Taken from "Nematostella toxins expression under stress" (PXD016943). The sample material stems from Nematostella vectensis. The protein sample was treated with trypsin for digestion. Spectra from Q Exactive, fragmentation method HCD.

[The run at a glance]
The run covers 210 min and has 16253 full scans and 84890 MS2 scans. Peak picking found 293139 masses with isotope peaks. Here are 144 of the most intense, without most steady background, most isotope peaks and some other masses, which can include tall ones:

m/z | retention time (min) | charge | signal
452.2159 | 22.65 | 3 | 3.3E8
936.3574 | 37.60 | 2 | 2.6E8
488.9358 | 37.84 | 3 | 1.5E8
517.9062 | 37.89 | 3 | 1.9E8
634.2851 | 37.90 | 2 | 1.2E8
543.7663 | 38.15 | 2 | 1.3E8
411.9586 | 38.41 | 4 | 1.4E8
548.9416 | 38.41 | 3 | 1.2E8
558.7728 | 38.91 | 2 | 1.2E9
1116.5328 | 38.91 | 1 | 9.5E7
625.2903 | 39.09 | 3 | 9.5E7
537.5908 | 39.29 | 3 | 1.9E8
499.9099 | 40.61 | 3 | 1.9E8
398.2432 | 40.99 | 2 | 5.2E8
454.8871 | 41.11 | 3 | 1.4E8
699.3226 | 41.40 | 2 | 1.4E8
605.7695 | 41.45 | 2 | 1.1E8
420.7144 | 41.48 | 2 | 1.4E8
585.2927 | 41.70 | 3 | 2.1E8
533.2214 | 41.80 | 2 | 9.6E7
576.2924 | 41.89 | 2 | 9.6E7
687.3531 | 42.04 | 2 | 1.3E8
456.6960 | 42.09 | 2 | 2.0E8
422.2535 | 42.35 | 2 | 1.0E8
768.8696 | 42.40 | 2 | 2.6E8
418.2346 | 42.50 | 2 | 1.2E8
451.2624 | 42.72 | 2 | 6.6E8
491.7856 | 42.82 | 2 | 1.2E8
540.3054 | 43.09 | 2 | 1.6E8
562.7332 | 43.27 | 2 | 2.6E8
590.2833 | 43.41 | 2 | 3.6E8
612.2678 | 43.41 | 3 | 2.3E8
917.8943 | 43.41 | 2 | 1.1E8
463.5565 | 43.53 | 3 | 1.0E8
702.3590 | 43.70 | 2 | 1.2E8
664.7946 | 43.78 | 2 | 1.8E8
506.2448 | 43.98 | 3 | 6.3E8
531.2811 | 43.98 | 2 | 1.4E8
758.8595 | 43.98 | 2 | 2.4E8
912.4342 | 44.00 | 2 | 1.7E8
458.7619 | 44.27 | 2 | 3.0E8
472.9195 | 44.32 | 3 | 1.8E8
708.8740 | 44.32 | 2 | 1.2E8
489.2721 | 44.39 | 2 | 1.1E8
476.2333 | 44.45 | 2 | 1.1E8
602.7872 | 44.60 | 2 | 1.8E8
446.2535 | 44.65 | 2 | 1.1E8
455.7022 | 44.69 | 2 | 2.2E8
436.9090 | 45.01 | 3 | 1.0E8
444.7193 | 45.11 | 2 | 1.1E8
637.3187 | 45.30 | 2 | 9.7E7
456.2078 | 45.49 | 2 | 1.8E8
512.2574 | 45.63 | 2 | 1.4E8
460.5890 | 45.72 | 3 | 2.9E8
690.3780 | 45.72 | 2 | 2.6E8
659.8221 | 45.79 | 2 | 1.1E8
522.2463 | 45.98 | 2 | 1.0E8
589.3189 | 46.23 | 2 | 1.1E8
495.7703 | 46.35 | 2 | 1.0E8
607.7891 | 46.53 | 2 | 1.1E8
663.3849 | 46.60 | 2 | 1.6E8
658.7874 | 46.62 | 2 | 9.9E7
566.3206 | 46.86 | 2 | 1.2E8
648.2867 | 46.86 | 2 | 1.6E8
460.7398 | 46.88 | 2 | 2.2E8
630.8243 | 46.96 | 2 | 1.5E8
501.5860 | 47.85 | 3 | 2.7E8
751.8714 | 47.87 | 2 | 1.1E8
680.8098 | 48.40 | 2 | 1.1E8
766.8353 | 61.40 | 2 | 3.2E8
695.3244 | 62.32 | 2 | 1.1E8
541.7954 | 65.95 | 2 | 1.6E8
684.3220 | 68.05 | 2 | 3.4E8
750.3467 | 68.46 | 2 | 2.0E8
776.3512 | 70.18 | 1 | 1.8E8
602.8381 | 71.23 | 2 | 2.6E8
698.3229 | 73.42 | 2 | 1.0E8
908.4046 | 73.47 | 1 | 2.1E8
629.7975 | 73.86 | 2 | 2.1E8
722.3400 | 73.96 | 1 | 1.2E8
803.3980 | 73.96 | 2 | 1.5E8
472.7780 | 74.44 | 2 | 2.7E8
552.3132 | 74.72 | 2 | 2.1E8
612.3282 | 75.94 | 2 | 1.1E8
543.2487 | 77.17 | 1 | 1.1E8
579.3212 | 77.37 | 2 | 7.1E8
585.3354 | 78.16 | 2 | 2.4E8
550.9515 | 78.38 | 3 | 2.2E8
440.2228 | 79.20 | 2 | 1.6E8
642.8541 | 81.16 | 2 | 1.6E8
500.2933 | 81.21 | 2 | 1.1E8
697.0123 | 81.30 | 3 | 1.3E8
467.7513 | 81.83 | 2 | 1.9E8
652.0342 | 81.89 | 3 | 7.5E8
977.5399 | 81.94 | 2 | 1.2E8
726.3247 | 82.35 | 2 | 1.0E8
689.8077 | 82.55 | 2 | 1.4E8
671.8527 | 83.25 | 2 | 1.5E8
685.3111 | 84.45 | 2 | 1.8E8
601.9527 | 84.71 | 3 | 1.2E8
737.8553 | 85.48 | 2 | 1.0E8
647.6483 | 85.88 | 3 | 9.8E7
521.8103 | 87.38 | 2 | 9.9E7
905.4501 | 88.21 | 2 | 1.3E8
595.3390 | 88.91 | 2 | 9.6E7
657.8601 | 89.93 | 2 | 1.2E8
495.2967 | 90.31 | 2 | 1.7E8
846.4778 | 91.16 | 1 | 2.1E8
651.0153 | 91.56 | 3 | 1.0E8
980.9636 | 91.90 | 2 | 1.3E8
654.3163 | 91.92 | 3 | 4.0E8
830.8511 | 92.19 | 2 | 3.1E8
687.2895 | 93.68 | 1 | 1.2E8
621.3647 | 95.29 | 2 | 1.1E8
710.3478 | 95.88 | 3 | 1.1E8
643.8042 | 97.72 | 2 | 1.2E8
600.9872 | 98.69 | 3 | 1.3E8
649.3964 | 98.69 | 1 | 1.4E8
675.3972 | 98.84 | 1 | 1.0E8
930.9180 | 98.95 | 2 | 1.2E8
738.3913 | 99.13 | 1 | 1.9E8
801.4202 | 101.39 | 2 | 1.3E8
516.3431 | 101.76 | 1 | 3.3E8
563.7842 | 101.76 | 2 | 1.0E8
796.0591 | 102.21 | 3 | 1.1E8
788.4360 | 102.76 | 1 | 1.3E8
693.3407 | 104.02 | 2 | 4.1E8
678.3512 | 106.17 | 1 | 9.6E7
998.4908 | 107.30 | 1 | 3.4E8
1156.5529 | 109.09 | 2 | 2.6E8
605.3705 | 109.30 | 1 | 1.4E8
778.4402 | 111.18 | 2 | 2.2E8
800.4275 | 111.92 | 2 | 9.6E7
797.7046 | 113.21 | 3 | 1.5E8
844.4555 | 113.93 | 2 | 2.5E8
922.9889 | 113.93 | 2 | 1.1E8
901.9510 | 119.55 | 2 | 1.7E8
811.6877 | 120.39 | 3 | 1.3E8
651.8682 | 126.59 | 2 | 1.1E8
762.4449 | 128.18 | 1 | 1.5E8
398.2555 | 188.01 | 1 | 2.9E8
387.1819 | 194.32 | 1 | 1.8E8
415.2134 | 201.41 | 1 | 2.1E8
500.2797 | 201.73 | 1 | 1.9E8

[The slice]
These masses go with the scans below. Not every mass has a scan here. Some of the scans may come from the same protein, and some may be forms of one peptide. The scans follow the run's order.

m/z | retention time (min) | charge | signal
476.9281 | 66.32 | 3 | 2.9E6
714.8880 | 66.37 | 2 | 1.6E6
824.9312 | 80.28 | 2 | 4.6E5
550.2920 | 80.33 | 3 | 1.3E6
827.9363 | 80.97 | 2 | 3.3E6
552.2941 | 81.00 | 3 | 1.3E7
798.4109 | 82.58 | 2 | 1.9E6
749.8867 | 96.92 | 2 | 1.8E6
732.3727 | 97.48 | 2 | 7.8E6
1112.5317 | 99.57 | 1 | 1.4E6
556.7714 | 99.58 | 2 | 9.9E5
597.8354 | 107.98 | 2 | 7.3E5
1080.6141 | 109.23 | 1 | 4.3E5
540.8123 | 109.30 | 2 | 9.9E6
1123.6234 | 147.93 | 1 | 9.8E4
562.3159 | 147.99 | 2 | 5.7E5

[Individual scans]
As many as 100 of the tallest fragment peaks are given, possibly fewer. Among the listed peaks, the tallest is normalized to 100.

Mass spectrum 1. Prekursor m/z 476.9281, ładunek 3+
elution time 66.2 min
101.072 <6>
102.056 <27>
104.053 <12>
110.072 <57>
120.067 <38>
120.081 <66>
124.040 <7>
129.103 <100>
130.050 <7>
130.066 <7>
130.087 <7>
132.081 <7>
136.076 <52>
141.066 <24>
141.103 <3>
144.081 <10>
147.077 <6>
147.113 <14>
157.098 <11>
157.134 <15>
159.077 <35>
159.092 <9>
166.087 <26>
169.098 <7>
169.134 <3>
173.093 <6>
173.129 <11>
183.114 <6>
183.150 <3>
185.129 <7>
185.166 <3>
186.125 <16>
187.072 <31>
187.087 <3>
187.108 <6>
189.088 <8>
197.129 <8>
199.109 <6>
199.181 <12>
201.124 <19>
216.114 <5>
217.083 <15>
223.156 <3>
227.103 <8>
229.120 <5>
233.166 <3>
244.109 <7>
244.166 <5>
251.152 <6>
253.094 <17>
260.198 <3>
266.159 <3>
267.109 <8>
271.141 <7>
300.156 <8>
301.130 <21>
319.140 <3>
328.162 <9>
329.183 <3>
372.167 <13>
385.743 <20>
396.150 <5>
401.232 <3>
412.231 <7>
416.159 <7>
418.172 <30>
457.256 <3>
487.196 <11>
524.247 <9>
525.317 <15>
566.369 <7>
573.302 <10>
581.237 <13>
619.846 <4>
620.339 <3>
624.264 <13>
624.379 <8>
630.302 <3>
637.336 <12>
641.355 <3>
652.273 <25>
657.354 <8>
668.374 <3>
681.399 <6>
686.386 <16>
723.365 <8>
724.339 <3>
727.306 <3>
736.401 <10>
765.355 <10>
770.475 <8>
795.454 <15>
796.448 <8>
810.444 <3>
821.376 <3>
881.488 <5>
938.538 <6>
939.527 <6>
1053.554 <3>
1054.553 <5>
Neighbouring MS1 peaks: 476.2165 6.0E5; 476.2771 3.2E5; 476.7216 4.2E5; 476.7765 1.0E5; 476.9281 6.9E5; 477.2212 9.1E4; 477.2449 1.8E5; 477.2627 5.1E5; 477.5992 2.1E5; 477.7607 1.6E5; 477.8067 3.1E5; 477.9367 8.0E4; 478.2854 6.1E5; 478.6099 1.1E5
Possible peptides:
#1 GKGWGGSLLRPEAT, good
Source protein: Glutamate dehydrogenase (NEMVEDRAFT_v1g169502, A7SE06)
Fragment assignments:
y1 120.067
y1-H2O 102.056
y6 686.386
b2 186.125
y5 573.302
W immonium 159.092
b2-NH3 169.098
y2-H2O 173.093
y6-H2O 668.374
b7 630.302

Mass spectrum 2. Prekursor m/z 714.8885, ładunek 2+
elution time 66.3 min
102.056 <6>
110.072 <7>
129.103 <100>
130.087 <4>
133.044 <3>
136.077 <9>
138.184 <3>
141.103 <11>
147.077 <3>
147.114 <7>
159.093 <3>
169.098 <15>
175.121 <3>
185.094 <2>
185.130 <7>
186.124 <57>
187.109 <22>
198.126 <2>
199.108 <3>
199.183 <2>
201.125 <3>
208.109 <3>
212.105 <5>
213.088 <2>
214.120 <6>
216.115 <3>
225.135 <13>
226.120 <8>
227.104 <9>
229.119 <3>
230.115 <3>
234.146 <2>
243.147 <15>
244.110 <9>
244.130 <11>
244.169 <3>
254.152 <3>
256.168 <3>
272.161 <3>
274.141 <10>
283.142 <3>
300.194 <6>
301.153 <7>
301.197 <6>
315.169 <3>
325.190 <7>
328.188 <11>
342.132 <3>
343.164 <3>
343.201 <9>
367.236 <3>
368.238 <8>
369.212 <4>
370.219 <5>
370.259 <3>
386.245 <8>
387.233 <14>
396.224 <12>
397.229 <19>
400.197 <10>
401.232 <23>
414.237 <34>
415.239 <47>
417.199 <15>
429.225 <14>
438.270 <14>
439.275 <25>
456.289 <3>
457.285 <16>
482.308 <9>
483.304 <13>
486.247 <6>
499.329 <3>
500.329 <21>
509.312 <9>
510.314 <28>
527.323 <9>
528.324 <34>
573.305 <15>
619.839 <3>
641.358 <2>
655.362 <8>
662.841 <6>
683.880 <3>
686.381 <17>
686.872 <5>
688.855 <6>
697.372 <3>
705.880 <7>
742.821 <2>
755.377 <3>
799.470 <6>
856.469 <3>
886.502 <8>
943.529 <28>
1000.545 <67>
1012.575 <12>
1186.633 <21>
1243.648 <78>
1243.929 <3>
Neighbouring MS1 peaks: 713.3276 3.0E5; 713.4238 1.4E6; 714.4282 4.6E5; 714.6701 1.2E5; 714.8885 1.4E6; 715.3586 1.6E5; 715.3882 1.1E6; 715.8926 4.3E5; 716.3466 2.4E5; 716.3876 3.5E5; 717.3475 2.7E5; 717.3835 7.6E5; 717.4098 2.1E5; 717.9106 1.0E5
Same neutral mass as scan 1, in a different charge state and at about the same time. Shared peaks include that scan's b2, y5 and y6.
Possible peptides:
#1 GKGWGGSLLRPEAT, firm
Source protein: Glutamate dehydrogenase (NEMVEDRAFT_v1g169502, A7SE06)
Fragment assignments:
y12 1243.648
y10 1000.545
b2 186.124
y9 943.529
a4 401.232
y11 1186.633
y6 686.381
b2-NH3 169.098
b3 243.147
y4 417.199
y5 573.305
b4 429.225
b3-H2O 225.135
b10 1012.575
y8 886.502
b3-NH3 226.120
b13²⁺ 655.362
p-H2O²⁺ 705.880
y7 799.470
b5 486.247
y1-H2O 102.056
int. GGSL 315.169
b12²⁺ 619.839
W immonium 159.093
b9 856.469

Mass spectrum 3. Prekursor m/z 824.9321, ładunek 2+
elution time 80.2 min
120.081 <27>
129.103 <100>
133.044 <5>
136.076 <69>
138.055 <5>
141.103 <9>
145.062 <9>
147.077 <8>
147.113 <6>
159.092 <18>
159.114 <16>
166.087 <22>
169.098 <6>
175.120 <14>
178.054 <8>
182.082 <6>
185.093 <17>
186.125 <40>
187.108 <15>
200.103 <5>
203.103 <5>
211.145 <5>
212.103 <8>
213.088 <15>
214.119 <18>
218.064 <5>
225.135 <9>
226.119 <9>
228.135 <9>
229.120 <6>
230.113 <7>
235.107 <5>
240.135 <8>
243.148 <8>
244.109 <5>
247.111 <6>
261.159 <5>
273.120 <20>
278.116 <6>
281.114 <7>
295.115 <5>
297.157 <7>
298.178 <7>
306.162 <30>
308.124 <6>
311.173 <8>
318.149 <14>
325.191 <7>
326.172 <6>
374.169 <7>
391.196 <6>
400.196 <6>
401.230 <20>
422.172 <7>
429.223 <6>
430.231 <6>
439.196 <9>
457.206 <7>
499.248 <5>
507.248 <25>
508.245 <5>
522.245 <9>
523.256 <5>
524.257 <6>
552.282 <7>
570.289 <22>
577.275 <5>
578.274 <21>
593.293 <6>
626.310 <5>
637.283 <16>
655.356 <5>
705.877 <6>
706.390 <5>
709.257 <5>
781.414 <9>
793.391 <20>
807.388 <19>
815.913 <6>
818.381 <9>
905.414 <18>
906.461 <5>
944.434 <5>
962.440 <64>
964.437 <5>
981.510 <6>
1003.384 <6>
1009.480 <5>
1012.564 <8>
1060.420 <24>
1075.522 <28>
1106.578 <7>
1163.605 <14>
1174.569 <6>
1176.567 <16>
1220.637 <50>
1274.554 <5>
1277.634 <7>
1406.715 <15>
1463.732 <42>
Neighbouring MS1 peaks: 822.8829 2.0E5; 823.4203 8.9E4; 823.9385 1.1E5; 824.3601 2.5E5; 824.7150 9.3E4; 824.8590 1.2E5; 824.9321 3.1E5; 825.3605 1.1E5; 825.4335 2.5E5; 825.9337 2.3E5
Relative to scan 1, this peptide measures about 220.09 Da heavier. Shared peaks include that scan's b2. Shifted by that mass: that scan's y5 to 793.391 (y7 here), y6 to 906.461 (y8 here).
Possible peptides:
#1 GKGWGGSLLRPEATGY, firm
Source protein: Glutamate dehydrogenase (NEMVEDRAFT_v1g169502, A7SE06)
Fragment assignments:
Y immonium 136.076
y12 1220.637
y14 1463.732
b2 186.125
y7 793.391
a4 401.230
W immonium 159.092
y6 637.283
y13 1406.715
y11 1163.605
b3-NH3 226.119
b3-H2O 225.135
b3 243.148
int. ATG-H2O 212.103
b10 1012.564
y10 1106.578
int. ATG 230.113
b14²⁺ 705.877
b2-NH3 169.098
y1 182.082
b4 429.223
p-H2O²⁺ 815.913
b13²⁺ 655.356
y8 906.461

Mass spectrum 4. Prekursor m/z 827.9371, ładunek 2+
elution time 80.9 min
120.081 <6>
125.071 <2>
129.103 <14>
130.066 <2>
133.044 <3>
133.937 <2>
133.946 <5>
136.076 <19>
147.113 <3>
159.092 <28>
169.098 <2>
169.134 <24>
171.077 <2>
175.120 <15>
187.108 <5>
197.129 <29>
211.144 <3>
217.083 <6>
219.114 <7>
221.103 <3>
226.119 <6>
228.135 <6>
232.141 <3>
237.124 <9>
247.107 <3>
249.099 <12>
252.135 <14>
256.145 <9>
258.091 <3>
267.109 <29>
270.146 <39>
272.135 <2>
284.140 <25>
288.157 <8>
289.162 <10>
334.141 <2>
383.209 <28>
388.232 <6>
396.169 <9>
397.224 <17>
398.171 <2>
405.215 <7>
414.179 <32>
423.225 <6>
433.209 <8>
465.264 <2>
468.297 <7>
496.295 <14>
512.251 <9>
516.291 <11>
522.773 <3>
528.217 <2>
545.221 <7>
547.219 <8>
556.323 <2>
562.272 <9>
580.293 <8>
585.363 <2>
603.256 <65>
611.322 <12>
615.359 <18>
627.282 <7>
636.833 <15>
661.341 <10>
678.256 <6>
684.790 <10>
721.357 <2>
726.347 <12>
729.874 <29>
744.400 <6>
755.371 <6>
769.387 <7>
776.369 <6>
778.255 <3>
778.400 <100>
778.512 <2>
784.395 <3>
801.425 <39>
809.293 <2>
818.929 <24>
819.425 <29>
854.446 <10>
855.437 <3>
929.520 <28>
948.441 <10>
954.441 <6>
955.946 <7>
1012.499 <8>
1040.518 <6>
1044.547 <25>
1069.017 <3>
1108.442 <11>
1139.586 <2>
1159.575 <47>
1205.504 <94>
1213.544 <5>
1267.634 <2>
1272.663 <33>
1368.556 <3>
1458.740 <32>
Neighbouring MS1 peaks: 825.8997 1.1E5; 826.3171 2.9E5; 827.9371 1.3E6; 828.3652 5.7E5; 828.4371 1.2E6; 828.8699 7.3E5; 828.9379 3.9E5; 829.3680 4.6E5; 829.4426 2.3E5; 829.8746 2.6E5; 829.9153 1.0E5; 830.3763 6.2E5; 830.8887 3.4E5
Possible peptides:
#1 VPWLDDKGEVQVNR, firm
Source protein: Glutamate dehydrogenase (NEMVEDRAFT_v1g169502, A7SE06)
Fragment assignments:
y13²⁺ 778.400
y10 1159.575
y7 801.425
y11 1272.663
y12 1458.740
b2 197.129
p-NH3²⁺ 819.425
y12²⁺ 729.874
y8 929.520
b3 383.209
W immonium 159.092
int. PW 284.140
y9 1044.547
a2 169.134
p-H2O²⁺ 818.929
y5 615.359
int. PWL 397.224
y11²⁺ 636.833
y1 175.120
b4 496.295
b5 611.322
b6 726.347
y4 516.291
b7 854.446
y2 289.162
int. PW-CO 256.145
int. PWLD 512.251
y10²⁺ 580.293
a4 468.297
y13-H2O²⁺ 769.387
int. PWLDD 627.282
y6 744.400
int. PWLDDK 755.371
y3 388.232
int. VQ 228.135
b9 1040.518
y9²⁺ 522.773
y7-NH3 784.395
b11 1267.634
b10 1139.586
y2-NH3 272.135
y12-NH3²⁺ 721.357
y8²⁺ 465.264

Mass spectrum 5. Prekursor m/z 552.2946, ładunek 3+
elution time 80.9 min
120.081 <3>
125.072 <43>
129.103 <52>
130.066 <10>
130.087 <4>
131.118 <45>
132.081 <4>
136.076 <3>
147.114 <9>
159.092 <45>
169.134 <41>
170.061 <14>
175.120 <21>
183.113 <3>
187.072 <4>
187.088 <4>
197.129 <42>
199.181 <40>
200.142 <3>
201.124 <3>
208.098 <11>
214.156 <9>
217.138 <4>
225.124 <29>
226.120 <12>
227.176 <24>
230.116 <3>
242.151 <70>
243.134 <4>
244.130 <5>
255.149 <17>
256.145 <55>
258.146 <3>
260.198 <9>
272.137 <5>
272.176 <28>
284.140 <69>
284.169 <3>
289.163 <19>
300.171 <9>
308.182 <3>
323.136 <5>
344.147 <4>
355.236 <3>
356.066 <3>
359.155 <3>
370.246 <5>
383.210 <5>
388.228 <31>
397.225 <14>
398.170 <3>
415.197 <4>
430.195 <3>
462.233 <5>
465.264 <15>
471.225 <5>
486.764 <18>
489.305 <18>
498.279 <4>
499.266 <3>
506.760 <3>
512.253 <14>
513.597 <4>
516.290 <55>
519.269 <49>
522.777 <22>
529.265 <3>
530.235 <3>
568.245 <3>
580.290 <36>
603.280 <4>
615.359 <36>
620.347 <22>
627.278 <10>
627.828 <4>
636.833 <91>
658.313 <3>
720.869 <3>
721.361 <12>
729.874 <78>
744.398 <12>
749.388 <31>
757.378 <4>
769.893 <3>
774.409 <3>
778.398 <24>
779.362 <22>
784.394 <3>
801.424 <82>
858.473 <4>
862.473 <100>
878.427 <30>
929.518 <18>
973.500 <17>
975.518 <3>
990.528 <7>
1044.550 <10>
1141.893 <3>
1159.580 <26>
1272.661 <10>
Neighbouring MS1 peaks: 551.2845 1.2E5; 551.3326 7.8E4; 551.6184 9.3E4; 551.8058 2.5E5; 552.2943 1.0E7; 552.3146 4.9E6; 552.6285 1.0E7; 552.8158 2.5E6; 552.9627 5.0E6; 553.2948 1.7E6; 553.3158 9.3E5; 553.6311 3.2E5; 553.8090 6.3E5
Same neutral mass as scan 4, in a different charge state and at about the same time. Recurring here: scan 4's y9, y9²⁺, y10, y10²⁺, y11, y11²⁺, y12²⁺ and y13²⁺.
Possible peptides:
#1 VPWLDDKGEVQVNR, firm
Source protein: Glutamate dehydrogenase (NEMVEDRAFT_v1g169502, A7SE06)
Fragment assignments:
y11²⁺ 636.833
y7 801.424
y12²⁺ 729.874
int. PW 284.140
int. PW-CO 256.145
y4 516.290
y13³⁺ 519.269
W immonium 159.092
b2 197.129
a2 169.134
y10²⁺ 580.290
y5 615.359
y3 388.228
int. WL-CO 272.176
y10 1159.580
y13²⁺ 778.398
y9²⁺ 522.777
y1 175.120
y2 289.163
y8 929.518
y8²⁺ 465.264
int. PWLD 512.253
int. PWL 397.225
y12-NH3²⁺ 721.361
y6 744.398
y11 1272.661
y9 1044.550
int. PWLDD 627.278
int. WL 300.171
y2-NH3 272.137
int. DK 244.130
b3 383.210
int. WLD 415.197
y11-H2O²⁺ 627.828
int. GE 187.072
y4-H2O 498.279
int. LDD 344.147
int. DKGE 430.195
y4-NH3 499.266
y7-NH3 784.394
int. DDK 359.155
y12-H2O²⁺ 720.869
y5²⁺ 308.182
y13-NH3²⁺ 769.893

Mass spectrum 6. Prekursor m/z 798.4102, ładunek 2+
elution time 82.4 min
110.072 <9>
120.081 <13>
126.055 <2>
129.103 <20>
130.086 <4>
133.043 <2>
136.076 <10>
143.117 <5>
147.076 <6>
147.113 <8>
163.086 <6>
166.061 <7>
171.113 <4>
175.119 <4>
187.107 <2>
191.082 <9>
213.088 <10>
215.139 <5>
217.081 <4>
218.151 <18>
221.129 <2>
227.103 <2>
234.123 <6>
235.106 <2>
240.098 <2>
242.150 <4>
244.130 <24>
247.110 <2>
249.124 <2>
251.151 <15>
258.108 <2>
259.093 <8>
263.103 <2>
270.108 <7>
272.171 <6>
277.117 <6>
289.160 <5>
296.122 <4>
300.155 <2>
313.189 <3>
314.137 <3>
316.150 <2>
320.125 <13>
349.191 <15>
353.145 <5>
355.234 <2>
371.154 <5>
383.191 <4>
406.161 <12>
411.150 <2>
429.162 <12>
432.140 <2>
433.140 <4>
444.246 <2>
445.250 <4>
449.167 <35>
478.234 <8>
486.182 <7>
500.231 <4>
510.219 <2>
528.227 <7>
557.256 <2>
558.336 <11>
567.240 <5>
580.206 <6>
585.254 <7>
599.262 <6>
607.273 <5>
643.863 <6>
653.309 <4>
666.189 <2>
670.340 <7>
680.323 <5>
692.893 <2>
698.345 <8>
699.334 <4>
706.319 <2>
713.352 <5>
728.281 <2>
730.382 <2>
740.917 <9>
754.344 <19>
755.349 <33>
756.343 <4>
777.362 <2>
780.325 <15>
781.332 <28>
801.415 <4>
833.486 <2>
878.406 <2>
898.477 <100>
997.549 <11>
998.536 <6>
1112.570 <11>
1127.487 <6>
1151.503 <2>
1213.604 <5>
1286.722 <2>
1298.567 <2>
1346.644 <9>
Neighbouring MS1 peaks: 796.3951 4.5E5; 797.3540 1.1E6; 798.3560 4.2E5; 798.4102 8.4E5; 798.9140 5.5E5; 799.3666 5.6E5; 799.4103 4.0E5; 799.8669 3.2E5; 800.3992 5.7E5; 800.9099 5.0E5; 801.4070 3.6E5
Possible peptides:
#1 IGPDTDVPAGDIGVGGR, firm
Source protein: a variant or close relative of Glutamate dehydrogenase (NEMVEDRAFT_v1g169502, A7SE06)
Fragment assignments:
y10 898.477
int. PDTD 429.162
y11 997.549
y12 1112.570
y6 558.336
b15-H2O 1346.644
b7 698.345
a7 670.340
int. PDTDV 528.227
int. GPD 270.108
b6 599.262
int. GPDT 371.154
a2 143.117
y13 1213.604
y3 289.160
y15²⁺ 713.352
b7-H2O 680.323
y1 175.119
y9 801.415
int. PDT-H2O 296.122
b4 383.191
y5 445.250
b2 171.113
int. PDT 314.137
int. TDV 316.150
b8-H2O 777.362
y8 730.382

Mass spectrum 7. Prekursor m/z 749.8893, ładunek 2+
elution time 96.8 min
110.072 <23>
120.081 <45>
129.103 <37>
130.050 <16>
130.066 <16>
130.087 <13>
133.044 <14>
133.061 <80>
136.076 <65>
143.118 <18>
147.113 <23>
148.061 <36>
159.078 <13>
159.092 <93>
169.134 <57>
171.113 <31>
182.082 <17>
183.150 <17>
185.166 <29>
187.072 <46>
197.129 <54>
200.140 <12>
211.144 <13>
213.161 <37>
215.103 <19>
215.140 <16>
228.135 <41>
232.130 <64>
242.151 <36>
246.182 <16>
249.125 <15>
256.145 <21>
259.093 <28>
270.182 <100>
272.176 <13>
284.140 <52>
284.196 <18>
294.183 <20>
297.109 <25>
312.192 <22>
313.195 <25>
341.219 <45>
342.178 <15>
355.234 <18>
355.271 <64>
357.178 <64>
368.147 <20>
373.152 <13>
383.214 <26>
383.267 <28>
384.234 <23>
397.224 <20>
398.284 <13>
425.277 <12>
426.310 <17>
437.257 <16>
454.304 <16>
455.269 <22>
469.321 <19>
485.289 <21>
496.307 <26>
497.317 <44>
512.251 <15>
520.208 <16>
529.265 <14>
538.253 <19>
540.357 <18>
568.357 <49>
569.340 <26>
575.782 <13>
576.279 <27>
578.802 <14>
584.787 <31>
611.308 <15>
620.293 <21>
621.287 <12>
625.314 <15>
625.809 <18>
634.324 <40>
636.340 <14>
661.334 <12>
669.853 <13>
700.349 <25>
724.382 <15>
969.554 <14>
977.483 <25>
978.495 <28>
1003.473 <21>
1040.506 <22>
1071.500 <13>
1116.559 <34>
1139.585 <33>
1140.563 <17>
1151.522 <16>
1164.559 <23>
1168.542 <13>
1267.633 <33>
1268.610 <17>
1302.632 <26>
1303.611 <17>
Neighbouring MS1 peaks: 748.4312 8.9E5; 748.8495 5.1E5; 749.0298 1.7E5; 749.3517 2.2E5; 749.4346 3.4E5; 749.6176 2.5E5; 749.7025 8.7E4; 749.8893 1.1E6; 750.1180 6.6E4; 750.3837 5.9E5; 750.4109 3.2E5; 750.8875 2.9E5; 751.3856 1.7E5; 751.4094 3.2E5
Against scan 4, this peptide measures about 156.10 Da lighter. Shared peaks include scan 4's b2, b3, b9, b10 and b11. Shifted by that mass: scan 4's y2 to 133.061 (y1 here), y3 to 232.130 (y2 here), y10 to 1003.473 (y9 here), y11 to 1116.559 (y10 here), y12 to 1302.632 (y11 here).
Possible peptides:
#1 VPWLDDKGEVQVN, firm
Source protein: Glutamate dehydrogenase (NEMVEDRAFT_v1g169502, A7SE06)
Fragment assignments:
W immonium 159.092
y1 133.061
y2 232.130
int. EVQ 357.178
a2 169.134
b2 197.129
b11²⁺ 634.324
y10 1116.559
b11 1267.633
b10 1139.585
b3 383.214
y11 1302.632
y12²⁺ 700.349
b9 1040.506
y9 1003.473
int. PWL 397.224
y2-NH3 215.103
b11-NH3²⁺ 625.809
y3-H2O 342.178
b9-NH3²⁺ 512.251
b11-H2O²⁺ 625.314

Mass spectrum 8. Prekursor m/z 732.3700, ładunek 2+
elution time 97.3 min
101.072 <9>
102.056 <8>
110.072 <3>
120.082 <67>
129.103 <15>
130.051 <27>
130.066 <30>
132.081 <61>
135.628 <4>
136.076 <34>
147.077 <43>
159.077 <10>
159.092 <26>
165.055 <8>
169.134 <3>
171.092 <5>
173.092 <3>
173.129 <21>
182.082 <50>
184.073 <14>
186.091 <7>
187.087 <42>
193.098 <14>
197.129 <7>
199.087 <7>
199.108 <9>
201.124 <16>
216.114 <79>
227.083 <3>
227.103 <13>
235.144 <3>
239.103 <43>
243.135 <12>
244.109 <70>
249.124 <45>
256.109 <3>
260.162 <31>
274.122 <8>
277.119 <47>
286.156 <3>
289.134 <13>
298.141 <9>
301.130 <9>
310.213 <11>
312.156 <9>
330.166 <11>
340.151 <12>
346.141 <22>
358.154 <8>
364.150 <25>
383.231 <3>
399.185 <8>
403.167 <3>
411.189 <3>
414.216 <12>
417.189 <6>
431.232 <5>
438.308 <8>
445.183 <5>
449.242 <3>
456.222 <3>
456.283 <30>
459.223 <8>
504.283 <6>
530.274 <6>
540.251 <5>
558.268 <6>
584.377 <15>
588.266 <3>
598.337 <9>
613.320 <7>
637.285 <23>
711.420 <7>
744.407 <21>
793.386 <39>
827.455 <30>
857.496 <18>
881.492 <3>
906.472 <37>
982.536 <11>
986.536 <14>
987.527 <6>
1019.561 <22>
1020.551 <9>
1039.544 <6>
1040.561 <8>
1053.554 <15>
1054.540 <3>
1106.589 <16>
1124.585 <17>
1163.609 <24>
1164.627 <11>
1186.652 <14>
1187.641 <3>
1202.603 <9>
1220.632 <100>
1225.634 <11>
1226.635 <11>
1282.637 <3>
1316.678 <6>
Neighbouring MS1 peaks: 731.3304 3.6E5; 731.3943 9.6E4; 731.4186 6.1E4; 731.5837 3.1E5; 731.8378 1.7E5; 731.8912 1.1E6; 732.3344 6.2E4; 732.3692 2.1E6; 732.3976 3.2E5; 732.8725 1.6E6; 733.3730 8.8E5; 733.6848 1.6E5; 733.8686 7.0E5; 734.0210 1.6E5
Against scan 3, this peptide measures about 185.12 Da lighter. Shared peaks include scan 3's y1, y6, y7, y8, y10, y11 and y12. Shifted by that mass, divided by the ion's charge: that scan's b10 to 827.455 (b8 here), b14²⁺ to 613.320 (b12²⁺ here).
Possible peptides:
#1 GWGGSLLRPEATGY, firm
Source protein: Glutamate dehydrogenase (NEMVEDRAFT_v1g169502, A7SE06)
Fragment assignments:
y12 1220.632
a2 216.114
b2 244.109
y1 182.082
y2 239.103
y7 793.386
y8 906.472
Y immonium 136.076
b8 827.455
W immonium 159.092
y11 1163.609
y6 637.285
y9 1019.561
int. SL-CO 173.129
b11 1124.585
int. SL 201.124
y10 1106.589
b10 1053.554
int. PE 227.103
y3 340.151
b12+i 1226.635
b12 1225.634
int. TG 159.077
b3 301.130
int. PE-CO 199.108
int. PEA 298.141
b4 358.154
E immonium 102.056
b12²⁺ 613.320
b6 558.268
a5 417.189
a6 530.274
b5 445.183
int. AT 173.092
y4 411.189

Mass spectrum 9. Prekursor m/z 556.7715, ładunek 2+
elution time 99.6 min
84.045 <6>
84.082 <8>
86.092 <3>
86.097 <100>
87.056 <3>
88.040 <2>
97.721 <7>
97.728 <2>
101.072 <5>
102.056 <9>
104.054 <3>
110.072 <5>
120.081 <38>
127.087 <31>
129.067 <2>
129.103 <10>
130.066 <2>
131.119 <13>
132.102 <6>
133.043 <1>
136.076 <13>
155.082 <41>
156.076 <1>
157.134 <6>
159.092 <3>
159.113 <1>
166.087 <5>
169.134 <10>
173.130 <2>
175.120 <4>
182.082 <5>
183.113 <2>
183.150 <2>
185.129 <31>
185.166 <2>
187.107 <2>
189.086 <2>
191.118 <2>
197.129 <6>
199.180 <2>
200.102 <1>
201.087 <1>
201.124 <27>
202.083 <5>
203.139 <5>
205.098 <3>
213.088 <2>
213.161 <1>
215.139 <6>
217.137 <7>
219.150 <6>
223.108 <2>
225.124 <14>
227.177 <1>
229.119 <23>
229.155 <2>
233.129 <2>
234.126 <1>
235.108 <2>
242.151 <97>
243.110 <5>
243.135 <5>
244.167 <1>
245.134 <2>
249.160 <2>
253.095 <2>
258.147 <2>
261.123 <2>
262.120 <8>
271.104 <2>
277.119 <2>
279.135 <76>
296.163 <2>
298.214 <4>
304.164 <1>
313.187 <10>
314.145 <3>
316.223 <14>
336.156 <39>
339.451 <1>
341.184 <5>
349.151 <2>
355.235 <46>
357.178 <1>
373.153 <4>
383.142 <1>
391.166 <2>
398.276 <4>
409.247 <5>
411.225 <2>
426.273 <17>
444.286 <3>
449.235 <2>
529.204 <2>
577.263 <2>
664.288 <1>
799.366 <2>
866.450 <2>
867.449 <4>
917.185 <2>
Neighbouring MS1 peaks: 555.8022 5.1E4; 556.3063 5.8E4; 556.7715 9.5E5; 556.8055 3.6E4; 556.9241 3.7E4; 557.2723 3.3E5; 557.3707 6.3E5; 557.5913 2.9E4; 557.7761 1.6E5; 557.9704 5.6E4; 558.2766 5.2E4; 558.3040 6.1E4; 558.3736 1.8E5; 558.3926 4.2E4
Possible peptides:
#1 VEFNSSIGPY, firm
Source protein: Glutamate dehydrogenase (NEMVEDRAFT_v1g169502, A7SE06)
Fragment assignments:
L/I immonium 86.097
y2 279.135
y3 336.156
F immonium 120.081
a2 201.124
b2 229.119
Y immonium 136.076
E immonium 102.056
E-H2O immonium 84.045
y1 182.082
N immonium 87.056
int. FNS 349.151
b5 577.263
int. SIG 258.147
y2-H2O 261.123

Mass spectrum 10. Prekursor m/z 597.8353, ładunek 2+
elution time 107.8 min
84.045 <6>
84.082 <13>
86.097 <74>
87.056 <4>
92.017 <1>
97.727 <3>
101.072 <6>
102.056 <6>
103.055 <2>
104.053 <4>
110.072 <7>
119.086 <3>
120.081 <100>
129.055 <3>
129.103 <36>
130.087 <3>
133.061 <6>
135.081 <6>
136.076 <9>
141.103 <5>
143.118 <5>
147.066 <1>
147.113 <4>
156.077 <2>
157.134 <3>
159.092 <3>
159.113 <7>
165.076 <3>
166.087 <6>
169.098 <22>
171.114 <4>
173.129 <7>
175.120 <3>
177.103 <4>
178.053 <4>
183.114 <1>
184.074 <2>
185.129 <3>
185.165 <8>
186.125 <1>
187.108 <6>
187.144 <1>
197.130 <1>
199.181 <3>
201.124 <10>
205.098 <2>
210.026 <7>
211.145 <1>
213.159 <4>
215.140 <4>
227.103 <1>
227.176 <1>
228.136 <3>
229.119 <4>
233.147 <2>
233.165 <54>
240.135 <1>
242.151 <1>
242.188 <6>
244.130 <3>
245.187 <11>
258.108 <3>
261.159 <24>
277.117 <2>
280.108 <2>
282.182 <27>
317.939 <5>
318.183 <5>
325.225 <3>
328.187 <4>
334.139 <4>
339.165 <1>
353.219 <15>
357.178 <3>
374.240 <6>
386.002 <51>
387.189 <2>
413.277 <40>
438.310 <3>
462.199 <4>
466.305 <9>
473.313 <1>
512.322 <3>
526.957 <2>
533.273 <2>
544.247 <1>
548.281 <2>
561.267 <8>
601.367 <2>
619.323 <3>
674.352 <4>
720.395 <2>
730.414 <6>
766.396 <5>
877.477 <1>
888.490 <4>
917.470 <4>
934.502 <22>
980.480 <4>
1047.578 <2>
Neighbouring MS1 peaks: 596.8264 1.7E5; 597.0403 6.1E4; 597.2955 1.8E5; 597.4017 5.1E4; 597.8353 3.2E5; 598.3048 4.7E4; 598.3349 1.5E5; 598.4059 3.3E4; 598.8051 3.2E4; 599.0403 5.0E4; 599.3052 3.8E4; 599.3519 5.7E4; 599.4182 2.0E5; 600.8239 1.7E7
Possible peptides:
#1 FLGFEQVLKN, firm
Source protein: Glutamate dehydrogenase (NEMVEDRAFT_v1g169502, A7SE06)
Fragment assignments:
F immonium 120.081
L/I immonium 86.097
a2 233.165
b2 261.159
b8 934.502
K-NH3 immonium 84.082
E-H2O immonium 84.045
y6 730.414
y1 133.061
Q immonium 101.072
y3 374.240
E immonium 102.056
b3 318.183
int. GFEQ 462.199
b8-NH3 917.470
N immonium 87.056
int. GFE 334.139
int. EQV 357.178
y2-NH3 244.130
y5 601.367
y9 1047.578
y7 877.477
int. EQV-H2O 339.165
y4 473.313

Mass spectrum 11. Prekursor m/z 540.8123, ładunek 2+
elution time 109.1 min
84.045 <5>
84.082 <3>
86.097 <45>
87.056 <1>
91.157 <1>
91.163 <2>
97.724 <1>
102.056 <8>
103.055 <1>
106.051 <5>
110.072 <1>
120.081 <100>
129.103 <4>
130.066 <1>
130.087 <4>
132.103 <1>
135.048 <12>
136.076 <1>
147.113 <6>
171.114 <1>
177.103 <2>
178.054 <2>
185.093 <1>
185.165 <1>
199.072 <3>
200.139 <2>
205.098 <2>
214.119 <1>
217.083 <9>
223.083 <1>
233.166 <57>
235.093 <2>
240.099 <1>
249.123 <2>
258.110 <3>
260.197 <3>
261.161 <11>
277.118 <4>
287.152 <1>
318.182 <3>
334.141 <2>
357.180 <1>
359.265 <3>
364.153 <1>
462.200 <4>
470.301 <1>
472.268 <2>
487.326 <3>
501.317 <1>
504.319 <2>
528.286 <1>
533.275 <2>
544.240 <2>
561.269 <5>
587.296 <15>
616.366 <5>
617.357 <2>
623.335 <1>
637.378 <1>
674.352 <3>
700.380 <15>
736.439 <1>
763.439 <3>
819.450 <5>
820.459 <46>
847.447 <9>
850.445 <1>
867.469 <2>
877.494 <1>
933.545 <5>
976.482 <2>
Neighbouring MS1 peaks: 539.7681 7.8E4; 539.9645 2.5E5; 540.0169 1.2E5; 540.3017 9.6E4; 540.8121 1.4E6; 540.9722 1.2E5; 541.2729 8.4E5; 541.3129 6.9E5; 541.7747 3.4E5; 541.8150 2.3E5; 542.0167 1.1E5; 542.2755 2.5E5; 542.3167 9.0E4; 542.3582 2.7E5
Compared with scan 10, the neutral mass is about 114.05 Da lighter. Shared peaks include that scan's b2 and b3. Shifted by that mass: that scan's y3 to 260.197 (y2 here), y4 to 359.265 (y3 here), y5 to 487.326 (y4 here), y6 to 616.366 (y5 here), y7 to 763.439 (y6 here).
Possible peptides:
#1 FLGFEQVLK, firm
Source protein: Glutamate dehydrogenase (NEMVEDRAFT_v1g169502, A7SE06)
Fragment assignments:
F immonium 120.081
a2 233.166
y7 820.459
L/I immonium 86.097
b2 261.161
E immonium 102.056
y1 147.113
y8 933.545
y5 616.366
E-H2O immonium 84.045
y1-H2O 129.103
y1-NH3 130.087
int. GFEQ 462.200
int. FE 277.118
y6 763.439
K-NH3 immonium 84.082
y2 260.197
int. EQ 258.110
y3 359.265
b3 318.182
y4 487.326
int. GF 205.098
int. FE-CO 249.123
int. GFE 334.141
int. GF-CO 177.103
int. LG 171.114
y4-NH3 470.301
int. EQ-H2O 240.099
int. EQV 357.180

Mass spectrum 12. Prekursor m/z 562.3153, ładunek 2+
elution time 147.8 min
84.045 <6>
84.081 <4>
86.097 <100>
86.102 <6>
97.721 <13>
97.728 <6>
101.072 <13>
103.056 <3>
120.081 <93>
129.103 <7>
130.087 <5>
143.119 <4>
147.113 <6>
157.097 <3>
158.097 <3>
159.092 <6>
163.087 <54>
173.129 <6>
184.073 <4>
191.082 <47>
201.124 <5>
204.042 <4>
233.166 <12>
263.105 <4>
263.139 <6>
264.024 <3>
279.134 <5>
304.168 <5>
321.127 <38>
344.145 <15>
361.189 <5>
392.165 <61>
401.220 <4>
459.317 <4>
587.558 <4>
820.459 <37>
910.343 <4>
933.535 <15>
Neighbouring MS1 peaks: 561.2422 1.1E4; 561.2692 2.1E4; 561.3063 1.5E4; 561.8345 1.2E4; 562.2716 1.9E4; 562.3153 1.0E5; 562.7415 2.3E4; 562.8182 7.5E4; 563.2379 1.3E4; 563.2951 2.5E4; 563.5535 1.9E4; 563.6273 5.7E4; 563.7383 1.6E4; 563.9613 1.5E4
Against scan 11, this peptide measures about 43.01 Da heavier. Recurring here: scan 11's y1, y7 and y8. Shifted by that mass: scan 11's b2 to 304.168, b3 to 361.189.
Possible peptides:
#1 (+43.01)-FLGFEQVLK, good
Source protein: Glutamate dehydrogenase (NEMVEDRAFT_v1g169502, A7SE06)
Fragment assignments:
L/I immonium 86.097
F immonium 120.081
a1 163.087
b1 191.082
y7 820.459
y8 933.535
Q immonium 101.072
y1-H2O 129.103
E-H2O immonium 84.045
y1 147.113
b3 361.189
b2 304.168
y1-NH3 130.087
K-NH3 immonium 84.081

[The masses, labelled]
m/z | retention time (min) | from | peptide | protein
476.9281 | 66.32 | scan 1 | GKGWGGSLLRPEAT | Glutamate dehydrogenase (A7SE06)
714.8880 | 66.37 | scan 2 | GKGWGGSLLRPEAT | Glutamate dehydrogenase (A7SE06)
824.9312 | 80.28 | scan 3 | GKGWGGSLLRPEATGY | Glutamate dehydrogenase (A7SE06)
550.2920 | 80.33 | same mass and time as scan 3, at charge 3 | GKGWGGSLLRPEATGY | Glutamate dehydrogenase (A7SE06)
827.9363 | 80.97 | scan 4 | VPWLDDKGEVQVNR | Glutamate dehydrogenase (A7SE06)
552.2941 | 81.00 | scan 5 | VPWLDDKGEVQVNR | Glutamate dehydrogenase (A7SE06)
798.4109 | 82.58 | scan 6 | IGPDTDVPAGDIGVGGR | a variant or close relative of Glutamate dehydrogenase (A7SE06)
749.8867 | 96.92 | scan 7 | VPWLDDKGEVQVN | Glutamate dehydrogenase (A7SE06)
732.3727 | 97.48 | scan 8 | GWGGSLLRPEATGY | Glutamate dehydrogenase (A7SE06)
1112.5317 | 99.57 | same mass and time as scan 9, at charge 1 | VEFNSSIGPY | Glutamate dehydrogenase (A7SE06)
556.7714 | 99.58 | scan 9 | VEFNSSIGPY | Glutamate dehydrogenase (A7SE06)
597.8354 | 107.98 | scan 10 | FLGFEQVLKN | Glutamate dehydrogenase (A7SE06)
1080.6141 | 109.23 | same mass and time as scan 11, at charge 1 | FLGFEQVLK | Glutamate dehydrogenase (A7SE06)
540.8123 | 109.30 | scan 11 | FLGFEQVLK | Glutamate dehydrogenase (A7SE06)
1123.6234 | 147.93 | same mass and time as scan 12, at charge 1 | (+43.01)-FLGFEQVLK | Glutamate dehydrogenase (A7SE06)
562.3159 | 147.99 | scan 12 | (+43.01)-FLGFEQVLK | Glutamate dehydrogenase (A7SE06)

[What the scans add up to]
- Scans 1, 2, 3, 4, 5, 6, 7, 8, 9, 10, 11 and 12: 9 peptides of Glutamate dehydrogenase (NEMVEDRAFT_v1g169502, A7SE06) or of its close relatives.